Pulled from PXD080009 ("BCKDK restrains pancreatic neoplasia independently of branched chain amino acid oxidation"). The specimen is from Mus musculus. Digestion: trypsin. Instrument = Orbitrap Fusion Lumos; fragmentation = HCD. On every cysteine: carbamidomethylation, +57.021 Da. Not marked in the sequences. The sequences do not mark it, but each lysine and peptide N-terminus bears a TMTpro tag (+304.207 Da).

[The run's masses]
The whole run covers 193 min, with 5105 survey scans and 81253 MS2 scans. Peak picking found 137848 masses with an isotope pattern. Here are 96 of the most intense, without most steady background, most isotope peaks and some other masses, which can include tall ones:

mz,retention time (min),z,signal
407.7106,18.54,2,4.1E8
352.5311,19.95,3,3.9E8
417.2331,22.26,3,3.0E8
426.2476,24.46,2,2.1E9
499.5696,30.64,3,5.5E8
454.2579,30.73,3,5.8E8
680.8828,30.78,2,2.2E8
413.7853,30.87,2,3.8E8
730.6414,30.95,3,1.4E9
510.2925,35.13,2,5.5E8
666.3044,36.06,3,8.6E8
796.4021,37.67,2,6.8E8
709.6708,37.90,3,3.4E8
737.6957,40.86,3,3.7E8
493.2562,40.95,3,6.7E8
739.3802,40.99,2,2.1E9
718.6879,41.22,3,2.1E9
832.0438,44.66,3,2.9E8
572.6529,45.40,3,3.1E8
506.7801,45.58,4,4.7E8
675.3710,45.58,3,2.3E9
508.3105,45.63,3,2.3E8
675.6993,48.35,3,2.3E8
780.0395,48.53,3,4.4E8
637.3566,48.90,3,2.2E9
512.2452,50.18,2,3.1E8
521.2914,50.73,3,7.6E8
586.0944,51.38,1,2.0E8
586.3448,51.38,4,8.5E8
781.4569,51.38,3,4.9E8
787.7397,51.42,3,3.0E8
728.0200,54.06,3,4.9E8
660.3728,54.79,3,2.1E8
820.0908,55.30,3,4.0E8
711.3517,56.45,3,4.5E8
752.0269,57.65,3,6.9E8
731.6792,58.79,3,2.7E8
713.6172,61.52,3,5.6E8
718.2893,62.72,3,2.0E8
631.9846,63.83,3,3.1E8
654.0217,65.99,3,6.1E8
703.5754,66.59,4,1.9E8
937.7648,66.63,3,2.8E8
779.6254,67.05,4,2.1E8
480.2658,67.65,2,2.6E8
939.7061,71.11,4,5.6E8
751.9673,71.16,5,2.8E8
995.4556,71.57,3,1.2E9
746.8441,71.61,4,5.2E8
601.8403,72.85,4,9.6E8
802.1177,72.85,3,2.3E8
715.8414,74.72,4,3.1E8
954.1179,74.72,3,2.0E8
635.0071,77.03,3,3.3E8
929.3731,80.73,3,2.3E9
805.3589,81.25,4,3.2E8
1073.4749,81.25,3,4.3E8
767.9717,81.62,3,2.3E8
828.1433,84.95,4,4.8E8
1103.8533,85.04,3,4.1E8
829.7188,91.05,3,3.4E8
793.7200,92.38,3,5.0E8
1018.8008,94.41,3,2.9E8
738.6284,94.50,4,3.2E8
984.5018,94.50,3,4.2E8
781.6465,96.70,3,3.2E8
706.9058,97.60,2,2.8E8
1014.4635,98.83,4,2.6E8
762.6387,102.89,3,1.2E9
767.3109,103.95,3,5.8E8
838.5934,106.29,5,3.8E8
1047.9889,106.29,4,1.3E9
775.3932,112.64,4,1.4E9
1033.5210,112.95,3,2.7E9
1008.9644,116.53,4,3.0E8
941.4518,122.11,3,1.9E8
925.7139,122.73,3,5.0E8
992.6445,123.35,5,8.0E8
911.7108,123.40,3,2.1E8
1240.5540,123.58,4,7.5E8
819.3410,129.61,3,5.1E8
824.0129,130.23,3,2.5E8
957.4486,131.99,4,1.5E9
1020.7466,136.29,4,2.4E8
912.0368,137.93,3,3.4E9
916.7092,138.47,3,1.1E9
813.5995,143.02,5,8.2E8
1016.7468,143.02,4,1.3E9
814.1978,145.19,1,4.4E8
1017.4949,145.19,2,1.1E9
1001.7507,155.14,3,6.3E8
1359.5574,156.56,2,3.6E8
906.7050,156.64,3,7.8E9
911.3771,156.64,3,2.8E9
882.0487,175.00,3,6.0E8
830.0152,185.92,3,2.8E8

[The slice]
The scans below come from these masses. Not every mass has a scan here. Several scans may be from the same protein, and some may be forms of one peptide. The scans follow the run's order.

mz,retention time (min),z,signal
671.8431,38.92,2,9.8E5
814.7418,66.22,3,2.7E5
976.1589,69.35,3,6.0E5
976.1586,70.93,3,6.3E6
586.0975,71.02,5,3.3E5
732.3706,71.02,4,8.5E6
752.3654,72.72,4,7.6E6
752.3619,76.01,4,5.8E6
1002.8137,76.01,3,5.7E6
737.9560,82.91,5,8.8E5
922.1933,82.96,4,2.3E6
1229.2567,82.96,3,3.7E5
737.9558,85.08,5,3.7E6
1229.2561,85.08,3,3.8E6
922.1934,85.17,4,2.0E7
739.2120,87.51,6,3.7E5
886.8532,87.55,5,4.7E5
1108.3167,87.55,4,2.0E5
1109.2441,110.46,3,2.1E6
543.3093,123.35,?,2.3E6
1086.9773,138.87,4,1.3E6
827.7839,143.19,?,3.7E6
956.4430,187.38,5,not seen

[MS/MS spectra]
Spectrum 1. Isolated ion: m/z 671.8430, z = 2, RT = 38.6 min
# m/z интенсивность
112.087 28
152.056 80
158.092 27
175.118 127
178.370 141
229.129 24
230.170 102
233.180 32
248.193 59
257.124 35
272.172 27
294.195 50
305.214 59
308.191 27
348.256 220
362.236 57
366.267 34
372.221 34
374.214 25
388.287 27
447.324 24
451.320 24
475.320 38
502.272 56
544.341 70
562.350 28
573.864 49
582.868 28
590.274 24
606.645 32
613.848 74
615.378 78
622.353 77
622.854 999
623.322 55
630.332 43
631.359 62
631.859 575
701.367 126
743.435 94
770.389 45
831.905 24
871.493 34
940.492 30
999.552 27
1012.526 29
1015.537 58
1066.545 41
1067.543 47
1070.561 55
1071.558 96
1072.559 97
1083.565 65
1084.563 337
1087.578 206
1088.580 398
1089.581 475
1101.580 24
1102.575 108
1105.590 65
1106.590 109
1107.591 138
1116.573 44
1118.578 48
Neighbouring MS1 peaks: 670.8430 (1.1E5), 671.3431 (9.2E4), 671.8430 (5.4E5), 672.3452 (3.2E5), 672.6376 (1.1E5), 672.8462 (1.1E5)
ID: GLS(+79.97)AQQQAR 99%
Peak identities: parent-98^2 at 622.854, y1 at 175.118, y6 at 701.367, b5-98 at 743.435, b4-98 at 615.378, b3-98 at 544.341, intact tag at 305.214, b1 at 362.236, y4 at 502.272, y7-98 at 770.389, y5 at 630.332, b2 at 475.320, b6-98 at 871.493, immonium R-17 at 112.087, b7-98 at 999.552, y1-17 at 158.092, y3 at 374.214, a2 at 447.324, y2-17 at 229.129

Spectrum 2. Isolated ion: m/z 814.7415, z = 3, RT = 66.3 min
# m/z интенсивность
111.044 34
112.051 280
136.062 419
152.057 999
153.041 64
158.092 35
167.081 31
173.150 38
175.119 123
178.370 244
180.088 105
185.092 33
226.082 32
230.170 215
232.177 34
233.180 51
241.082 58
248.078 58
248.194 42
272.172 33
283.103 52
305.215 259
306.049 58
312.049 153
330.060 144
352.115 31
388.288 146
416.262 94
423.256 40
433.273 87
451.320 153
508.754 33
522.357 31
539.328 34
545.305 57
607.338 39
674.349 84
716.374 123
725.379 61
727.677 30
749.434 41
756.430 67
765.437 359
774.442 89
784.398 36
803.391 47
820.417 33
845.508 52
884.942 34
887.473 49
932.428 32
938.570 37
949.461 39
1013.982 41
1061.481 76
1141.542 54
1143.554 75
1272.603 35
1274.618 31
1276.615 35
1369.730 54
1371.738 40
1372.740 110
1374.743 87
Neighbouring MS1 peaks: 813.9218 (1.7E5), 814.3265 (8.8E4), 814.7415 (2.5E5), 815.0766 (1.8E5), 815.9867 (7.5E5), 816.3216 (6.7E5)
ID: QEEKEEEEEEEAVAR 90%
Peak identities: intact tag at 305.215, y1 at 175.119, y4 at 416.262, b1 at 433.273, y6 at 674.349, y9 at 1061.481, y5 at 545.305, y7 at 803.391, b11^2 at 1013.982, b10^2 at 949.461, y1-17 at 158.092, b9^2 at 884.942, b8^2 at 820.417, y8 at 932.428

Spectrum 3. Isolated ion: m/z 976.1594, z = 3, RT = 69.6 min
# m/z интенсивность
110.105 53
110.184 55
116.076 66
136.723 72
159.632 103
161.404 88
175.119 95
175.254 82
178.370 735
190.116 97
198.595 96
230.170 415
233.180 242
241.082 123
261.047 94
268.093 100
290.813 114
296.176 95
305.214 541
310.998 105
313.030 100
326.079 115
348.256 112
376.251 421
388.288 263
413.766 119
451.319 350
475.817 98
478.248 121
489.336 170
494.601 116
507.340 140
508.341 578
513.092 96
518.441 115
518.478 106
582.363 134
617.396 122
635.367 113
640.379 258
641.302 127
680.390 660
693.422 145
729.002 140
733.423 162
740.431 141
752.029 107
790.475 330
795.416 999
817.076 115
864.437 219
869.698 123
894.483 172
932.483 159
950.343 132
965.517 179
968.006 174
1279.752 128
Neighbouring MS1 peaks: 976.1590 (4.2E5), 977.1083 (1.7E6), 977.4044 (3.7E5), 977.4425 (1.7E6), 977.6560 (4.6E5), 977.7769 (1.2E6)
ID: AIQKDDGQS(+79.97)DSQAVDGDGK 50%; alternatively AIQKDDGQSDS(+79.97)QAVDGDGK 50%
The doubt is over which residue is modified.
Peak identities (first sequence): y5 at 795.416, y4 at 680.390, y2 at 508.341, intact tag at 305.214, b1 at 376.251, y1 at 451.319, b6^2 at 640.379, y7 at 965.517, b13-98^2 at 968.006, y6 at 894.483, b2 at 489.336, b12-98^2 at 932.483, b6 at 1279.752, b3 at 617.396, a1 at 348.256

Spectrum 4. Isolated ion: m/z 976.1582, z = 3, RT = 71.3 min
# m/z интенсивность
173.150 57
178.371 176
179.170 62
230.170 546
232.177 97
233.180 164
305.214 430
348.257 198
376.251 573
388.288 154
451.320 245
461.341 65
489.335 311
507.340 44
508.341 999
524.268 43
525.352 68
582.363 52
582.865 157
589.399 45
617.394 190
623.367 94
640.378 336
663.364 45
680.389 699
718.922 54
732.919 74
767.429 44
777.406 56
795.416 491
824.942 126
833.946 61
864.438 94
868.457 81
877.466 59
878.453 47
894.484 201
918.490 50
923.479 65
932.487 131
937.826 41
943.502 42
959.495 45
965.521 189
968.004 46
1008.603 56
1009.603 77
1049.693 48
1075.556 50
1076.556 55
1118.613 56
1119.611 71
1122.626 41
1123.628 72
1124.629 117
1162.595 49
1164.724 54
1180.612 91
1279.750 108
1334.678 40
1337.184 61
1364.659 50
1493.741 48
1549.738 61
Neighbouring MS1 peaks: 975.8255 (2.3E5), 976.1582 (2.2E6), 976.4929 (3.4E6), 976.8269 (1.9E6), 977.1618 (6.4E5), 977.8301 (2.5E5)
ID: AIQKDDGQS(+79.97)DSQAVDGDGK 95%
Peak identities: y2 at 508.341, y4 at 680.389, b1 at 376.251, y5 at 795.416, intact tag at 305.214, b6^2 at 640.378, b2 at 489.335, y1 at 451.320, y6 at 894.484, a1 at 348.257, b3 at 617.394, y7 at 965.521, b5^2 at 582.865, b12-98^2 at 932.487, b10-98^2 at 824.942, b6 at 1279.750, y3 at 623.367, y9 at 1180.612, b11-98^2 at 868.457, b8^2 at 732.919, b4^2 at 525.352, a2 at 461.341, y13-98 at 1549.738, y6-17 at 877.466, y5-18 at 777.406, y8-17 at 1076.556, b5 at 1164.724, y11-98 at 1364.659, y9-18 at 1162.595, b4 at 1049.693, b13-98^2 at 968.004, y4-17 at 663.364, a3 at 589.399, b9-98^2 at 767.429, parent-98^3 at 943.502

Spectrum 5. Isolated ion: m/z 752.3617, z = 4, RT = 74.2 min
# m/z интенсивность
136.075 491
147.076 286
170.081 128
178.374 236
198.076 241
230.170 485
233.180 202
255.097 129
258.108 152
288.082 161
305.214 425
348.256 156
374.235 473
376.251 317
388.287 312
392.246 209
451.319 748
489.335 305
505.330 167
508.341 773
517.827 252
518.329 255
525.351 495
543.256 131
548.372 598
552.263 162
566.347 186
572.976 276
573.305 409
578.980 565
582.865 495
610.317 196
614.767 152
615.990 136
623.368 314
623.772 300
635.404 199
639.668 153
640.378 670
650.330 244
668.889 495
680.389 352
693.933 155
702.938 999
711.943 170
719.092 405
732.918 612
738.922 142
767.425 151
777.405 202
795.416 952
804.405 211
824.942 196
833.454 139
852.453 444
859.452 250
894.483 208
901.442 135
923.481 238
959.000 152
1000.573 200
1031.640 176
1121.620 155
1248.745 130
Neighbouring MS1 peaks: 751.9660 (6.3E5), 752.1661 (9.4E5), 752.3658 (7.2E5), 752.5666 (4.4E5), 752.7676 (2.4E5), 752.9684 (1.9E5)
Compared with scan 4, the neutral mass is about 79.96 Da heavier. Shared peaks include that scan's b6^2, b8^2, y1, y2, y3, y4, y5 and y6.
ID: AIQKDDGQS(+79.97)DS(+79.97)QAVDGDGK 99%
Peak identities: y5 at 795.416, y2 at 508.341, y1 at 451.319, b6^2 at 640.378, b8^2 at 732.918, b4^2 at 525.351, b5^2 at 582.865, b7^2 at 668.889, intact tag at 305.214, y4 at 680.389, b1 at 376.251, y3 at 623.368, b2 at 489.335, y6 at 894.483, y5-18 at 777.405, b10-98^2 at 824.942, int(DDG) at 288.082, a1 at 348.256, b9-98^2 at 767.425

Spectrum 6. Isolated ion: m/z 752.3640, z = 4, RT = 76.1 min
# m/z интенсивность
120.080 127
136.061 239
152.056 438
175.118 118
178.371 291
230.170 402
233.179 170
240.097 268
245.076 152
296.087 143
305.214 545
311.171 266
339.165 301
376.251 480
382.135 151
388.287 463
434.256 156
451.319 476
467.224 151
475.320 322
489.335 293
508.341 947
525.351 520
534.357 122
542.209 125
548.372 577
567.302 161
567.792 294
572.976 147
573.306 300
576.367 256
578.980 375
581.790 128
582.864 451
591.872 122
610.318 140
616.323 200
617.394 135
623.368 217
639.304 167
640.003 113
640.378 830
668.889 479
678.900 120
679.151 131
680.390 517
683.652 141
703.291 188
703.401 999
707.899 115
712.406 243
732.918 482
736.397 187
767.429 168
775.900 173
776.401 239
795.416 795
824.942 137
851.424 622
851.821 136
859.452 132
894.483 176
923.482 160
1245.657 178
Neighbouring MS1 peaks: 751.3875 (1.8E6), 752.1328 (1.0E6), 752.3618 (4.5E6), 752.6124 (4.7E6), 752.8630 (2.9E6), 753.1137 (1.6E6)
Same precursor as scan 5, but 2 min later. The peaks in common include that scan's b7^2, b8^2, y1, y2, y3, y4, y5 and y6.
ID: AIQKDDGQS(+79.97)DS(+79.97)QAVDGDGK 99%
Peak identities: y2 at 508.341, b6^2 at 640.378, y5 at 795.416, intact tag at 305.214, b4^2 at 525.351, y4 at 680.390, b8^2 at 732.918, b1 at 376.251, b7^2 at 668.889, y1 at 451.319, b5^2 at 582.864, b2 at 489.335, y3 at 623.368, y6 at 894.483, b9-98^2 at 767.429, b10-98^2 at 824.942, b3 at 617.394

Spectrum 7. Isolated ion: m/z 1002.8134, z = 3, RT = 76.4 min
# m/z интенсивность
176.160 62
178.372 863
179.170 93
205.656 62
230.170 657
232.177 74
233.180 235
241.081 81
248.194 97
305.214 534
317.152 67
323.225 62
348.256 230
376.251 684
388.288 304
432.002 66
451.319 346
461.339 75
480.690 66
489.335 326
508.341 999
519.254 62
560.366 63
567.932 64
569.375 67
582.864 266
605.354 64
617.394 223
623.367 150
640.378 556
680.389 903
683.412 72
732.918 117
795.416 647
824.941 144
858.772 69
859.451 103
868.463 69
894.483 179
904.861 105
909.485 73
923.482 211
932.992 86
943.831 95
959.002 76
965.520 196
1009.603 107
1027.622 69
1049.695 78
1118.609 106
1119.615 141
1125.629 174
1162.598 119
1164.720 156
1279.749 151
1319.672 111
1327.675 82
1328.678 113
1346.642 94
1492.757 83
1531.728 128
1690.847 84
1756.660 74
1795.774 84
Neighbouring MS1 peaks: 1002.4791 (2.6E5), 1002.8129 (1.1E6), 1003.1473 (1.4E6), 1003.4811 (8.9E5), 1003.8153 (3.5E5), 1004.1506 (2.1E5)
The same neutral mass as scan 5, in a different charge state, but 2 min later. Shared peaks include scan 5's b6^2, b8^2, y1, y2, y3, y4, y5 and y6.
ID: AIQKDDGQS(+79.97)DS(+79.97)QAVDGDGK 99%
Peak identities: y2 at 508.341, y4 at 680.389, b1 at 376.251, y5 at 795.416, b6^2 at 640.378, intact tag at 305.214, y1 at 451.319, b2 at 489.335, b5^2 at 582.864, a1 at 348.256, b3 at 617.394, y7 at 965.520, y6 at 894.483, b5 at 1164.720, b6 at 1279.749, y3 at 623.367, b10-98^2 at 824.941, y9-98 at 1162.598, b8^2 at 732.918, b4 at 1049.695, a2 at 461.339, y3-18 at 605.354

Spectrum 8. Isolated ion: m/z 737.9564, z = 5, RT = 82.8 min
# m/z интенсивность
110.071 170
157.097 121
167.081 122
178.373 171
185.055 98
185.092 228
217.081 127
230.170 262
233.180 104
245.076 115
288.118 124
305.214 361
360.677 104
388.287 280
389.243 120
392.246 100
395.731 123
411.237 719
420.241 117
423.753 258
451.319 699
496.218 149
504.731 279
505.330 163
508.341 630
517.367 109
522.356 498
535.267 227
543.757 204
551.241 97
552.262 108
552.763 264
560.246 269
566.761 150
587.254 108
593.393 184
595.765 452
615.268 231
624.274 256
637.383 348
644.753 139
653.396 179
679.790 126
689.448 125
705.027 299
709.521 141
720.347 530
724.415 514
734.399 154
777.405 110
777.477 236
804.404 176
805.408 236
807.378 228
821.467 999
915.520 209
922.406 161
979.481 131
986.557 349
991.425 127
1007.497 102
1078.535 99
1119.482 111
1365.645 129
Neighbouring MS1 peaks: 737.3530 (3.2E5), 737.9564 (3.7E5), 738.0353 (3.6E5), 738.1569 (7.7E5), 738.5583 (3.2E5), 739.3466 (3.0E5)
ID: DDGQSDS(+79.97)QAVDGDGKTEASEALPSEGK 90%
Peak identities: y5 at 821.467, y5^2 at 411.237, y1 at 451.319, y2 at 508.341, b4 at 720.347, y4 at 724.415, intact tag at 305.214, y3 at 637.383, b5 at 807.378, b2 at 535.267, b6 at 922.406, b7-98 at 991.425, int(EAS) at 288.118, b1 at 420.241, b8-98 at 1119.482, a1 at 392.246

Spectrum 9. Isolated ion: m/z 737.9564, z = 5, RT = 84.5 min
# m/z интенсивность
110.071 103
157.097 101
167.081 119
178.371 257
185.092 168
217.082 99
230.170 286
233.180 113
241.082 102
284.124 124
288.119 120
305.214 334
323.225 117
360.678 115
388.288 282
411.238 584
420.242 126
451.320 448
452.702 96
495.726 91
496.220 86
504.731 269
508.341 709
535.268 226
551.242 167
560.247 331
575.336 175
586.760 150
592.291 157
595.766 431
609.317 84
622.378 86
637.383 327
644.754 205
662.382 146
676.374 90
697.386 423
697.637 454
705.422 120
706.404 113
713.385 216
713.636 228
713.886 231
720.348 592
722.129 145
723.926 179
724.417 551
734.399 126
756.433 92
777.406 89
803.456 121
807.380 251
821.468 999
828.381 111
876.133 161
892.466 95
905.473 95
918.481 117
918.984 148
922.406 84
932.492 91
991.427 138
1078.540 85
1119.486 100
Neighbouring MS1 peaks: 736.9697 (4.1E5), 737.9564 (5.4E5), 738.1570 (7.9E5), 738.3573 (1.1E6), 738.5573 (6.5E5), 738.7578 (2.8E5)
The same precursor as scan 8, but 2 min later. Shared peaks include that scan's b5, b6, y1, y2, y3, y4, y5 and y5^2.
ID: DDGQSDS(+79.97)QAVDGDGKTEASEALPSEGK 98%
Peak identities: y5 at 821.468, y2 at 508.341, b4 at 720.348, y5^2 at 411.238, y4 at 724.417, y1 at 451.320, intact tag at 305.214, y3 at 637.383, b5 at 807.380, b2 at 535.268, int(PS) at 185.092, b3 at 592.291, int(GDGK) at 662.382, b7-98 at 991.427, b1 at 420.242, y5-18 at 803.456, int(EAS) at 288.119, int(PS-18) at 167.081, y4-18 at 706.404, int(PS-28) at 157.097, b8-98 at 1119.486, int(SE) at 217.082, b6 at 922.406

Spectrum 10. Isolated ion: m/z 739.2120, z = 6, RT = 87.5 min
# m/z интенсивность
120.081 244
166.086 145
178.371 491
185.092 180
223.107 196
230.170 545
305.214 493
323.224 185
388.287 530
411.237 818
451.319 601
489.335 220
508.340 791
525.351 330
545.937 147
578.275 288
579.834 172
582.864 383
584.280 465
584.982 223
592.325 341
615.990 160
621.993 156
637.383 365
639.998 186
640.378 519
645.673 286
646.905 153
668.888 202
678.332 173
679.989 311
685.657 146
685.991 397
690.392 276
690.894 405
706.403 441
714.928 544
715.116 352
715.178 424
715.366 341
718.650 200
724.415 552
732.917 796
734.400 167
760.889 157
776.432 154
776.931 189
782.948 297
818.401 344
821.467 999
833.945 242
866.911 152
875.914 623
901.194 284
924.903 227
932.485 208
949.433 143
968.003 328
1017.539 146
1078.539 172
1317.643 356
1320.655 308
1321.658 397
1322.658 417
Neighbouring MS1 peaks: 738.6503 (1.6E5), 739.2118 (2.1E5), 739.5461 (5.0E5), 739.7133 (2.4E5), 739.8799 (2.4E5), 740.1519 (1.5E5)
Compared with scan 8, this peptide measures about 744.48 Da heavier. Recurring here: scan 8's y1, y2, y3, y4, y5 and y5^2.
ID: AIQKDDGQSDS(+79.97)QAVDGDGKTEASEALPSEGK 95%
Peak identities: y5 at 821.467, y5^2 at 411.237, b8^2 at 732.917, y2 at 508.340, y1 at 451.319, y4 at 724.415, b6^2 at 640.378, intact tag at 305.214, y4-18 at 706.403, b5^2 at 582.864, y3 at 637.383, b4^2 at 525.351, b13-98^2 at 968.003, b10^2 at 833.945, b2 at 489.335, b12-98^2 at 932.485, b7^2 at 668.888, b9^2+i at 776.931, b9^2 at 776.432, b14-98^2 at 1017.539

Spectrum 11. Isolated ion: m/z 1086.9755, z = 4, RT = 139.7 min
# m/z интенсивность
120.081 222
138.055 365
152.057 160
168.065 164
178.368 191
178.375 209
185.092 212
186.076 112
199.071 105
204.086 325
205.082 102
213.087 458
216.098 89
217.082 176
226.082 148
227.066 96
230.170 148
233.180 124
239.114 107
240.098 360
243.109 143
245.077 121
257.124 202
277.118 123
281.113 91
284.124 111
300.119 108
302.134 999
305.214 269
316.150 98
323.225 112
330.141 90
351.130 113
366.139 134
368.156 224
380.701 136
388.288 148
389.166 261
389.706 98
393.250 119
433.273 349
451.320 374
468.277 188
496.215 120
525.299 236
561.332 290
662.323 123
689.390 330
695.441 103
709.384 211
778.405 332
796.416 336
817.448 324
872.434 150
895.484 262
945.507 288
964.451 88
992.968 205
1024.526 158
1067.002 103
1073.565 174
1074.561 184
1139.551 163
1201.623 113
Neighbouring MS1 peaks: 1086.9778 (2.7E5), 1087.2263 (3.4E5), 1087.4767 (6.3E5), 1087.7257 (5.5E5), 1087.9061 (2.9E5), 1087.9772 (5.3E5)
ID: QQQQQQQQQQQEQQHSSFEDELS(+79.97)EVFENQSPDA 25%; alternatively QQQQQQQQQQQEQQHSS(+79.97)FEDELSEVFENQSPDA 25%; alternatively QQQQQQQQQQQEQQHS(+79.97)SFEDELSEVFENQSPDA 25%; alternatively QQQQQQQQQQQEQQHSSFEDELSEVFENQS(+79.97)PDA 15%
The doubt is over which residue is modified.
Peak identities (first sequence): y3 at 302.134, b1 at 433.273, b3 at 689.390, b4 at 817.448, b2 at 561.332, b5 at 945.507, intact tag at 305.214, y4 at 389.166, immonium F at 120.081, b6+i at 1074.561, b6 at 1073.565, b7 at 1201.623, y3-18 at 284.124, int(SPD) at 300.119, y2 at 205.082, int(NQS) at 330.141

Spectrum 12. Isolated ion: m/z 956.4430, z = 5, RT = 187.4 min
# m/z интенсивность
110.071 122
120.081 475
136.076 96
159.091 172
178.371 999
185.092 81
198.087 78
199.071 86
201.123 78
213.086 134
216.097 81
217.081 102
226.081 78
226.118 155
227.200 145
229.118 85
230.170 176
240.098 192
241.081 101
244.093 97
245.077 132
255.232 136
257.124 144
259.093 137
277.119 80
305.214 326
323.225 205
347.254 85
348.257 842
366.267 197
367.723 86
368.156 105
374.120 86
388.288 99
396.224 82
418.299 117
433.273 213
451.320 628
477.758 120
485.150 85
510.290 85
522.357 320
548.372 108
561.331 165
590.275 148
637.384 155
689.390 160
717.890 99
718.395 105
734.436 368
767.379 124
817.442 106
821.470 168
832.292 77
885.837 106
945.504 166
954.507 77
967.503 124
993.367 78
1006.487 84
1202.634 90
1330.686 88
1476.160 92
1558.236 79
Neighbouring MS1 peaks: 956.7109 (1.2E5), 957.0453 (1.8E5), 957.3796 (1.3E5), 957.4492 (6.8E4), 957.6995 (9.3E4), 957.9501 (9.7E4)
ID: QQQQQQQQQQQEQQHS(+79.97)SFEDELSEVFENQSPDAK as its M+1 isotope 25%; alternatively QQQQQQQQQQQEQQHSS(+79.97)FEDELSEVFENQSPDAK as its M+1 isotope 25%; alternatively QQQQQQQQQQQEQQHSSFEDELS(+79.97)EVFENQSPDAK as its M+1 isotope 25%; alternatively QQQQQQQQQQQEQQHSSFEDELSEVFENQS(+79.97)PDAK as its M+1 isotope 5%
The doubt is over which residue is modified.
Peak identities (first sequence): y1 at 451.320, immonium F at 120.081, y4 at 734.436, intact tag at 305.214, y2 at 522.357, b1 at 433.273, y5 at 821.470, b5 at 945.504, b2 at 561.331, b3 at 689.390, y3 at 637.384, immonium H at 110.071, b4 at 817.442, int(EDE) at 374.120, y4^2 at 367.723, y15^2 at 1006.487

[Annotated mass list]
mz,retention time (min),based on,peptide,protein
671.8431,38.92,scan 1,GLS(+79.97)AQQQAR,Chga
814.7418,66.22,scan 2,QEEKEEEEEEEAVAR,Chga
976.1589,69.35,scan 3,AIQKDDGQS(+79.97)DSQAVDGDGK (site uncertain),Chga
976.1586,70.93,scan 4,AIQKDDGQS(+79.97)DSQAVDGDGK,Chga
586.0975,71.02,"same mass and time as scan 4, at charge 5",AIQKDDGQS(+79.97)DSQAVDGDGK,Chga
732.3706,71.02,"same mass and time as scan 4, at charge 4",AIQKDDGQS(+79.97)DSQAVDGDGK,Chga
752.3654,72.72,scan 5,AIQKDDGQS(+79.97)DS(+79.97)QAVDGDGK,Chga
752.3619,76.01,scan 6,AIQKDDGQS(+79.97)DS(+79.97)QAVDGDGK,Chga
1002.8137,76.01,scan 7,AIQKDDGQS(+79.97)DS(+79.97)QAVDGDGK,Chga
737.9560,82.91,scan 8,DDGQSDS(+79.97)QAVDGDGKTEASEALPSEGK,Chga
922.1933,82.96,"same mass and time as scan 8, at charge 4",DDGQSDS(+79.97)QAVDGDGKTEASEALPSEGK,Chga
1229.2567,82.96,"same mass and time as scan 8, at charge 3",DDGQSDS(+79.97)QAVDGDGKTEASEALPSEGK,Chga
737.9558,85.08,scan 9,DDGQSDS(+79.97)QAVDGDGKTEASEALPSEGK,Chga
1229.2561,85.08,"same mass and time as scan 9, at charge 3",DDGQSDS(+79.97)QAVDGDGKTEASEALPSEGK,Chga
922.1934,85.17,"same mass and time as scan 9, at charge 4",DDGQSDS(+79.97)QAVDGDGKTEASEALPSEGK,Chga
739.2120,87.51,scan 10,AIQKDDGQSDS(+79.97)QAVDGDGKTEASEALPSEGK,Chga
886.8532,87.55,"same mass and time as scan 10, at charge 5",AIQKDDGQSDS(+79.97)QAVDGDGKTEASEALPSEGK,Chga
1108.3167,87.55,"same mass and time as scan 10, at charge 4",AIQKDDGQSDS(+79.97)QAVDGDGKTEASEALPSEGK,Chga
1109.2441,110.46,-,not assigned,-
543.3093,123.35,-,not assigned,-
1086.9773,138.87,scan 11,QQQQQQQQQQQEQQHSSFEDELS(+79.97)EVFENQSPDA (site uncertain),Chga
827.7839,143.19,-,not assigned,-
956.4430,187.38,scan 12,QQQQQQQQQQQEQQHS(+79.97)SFEDELSEVFENQSPDAK as its M+1 isotope (site uncertain),Chga

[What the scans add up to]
- Scans 1, 2, 3, 4, 5, 6, 7, 8, 9, 10, 11 and 12: 7 peptides of Chromogranin-A (Chga, P26339). These scans cover residues 103-136, 223-231, 235-249 and 272-302 of its 463 residues.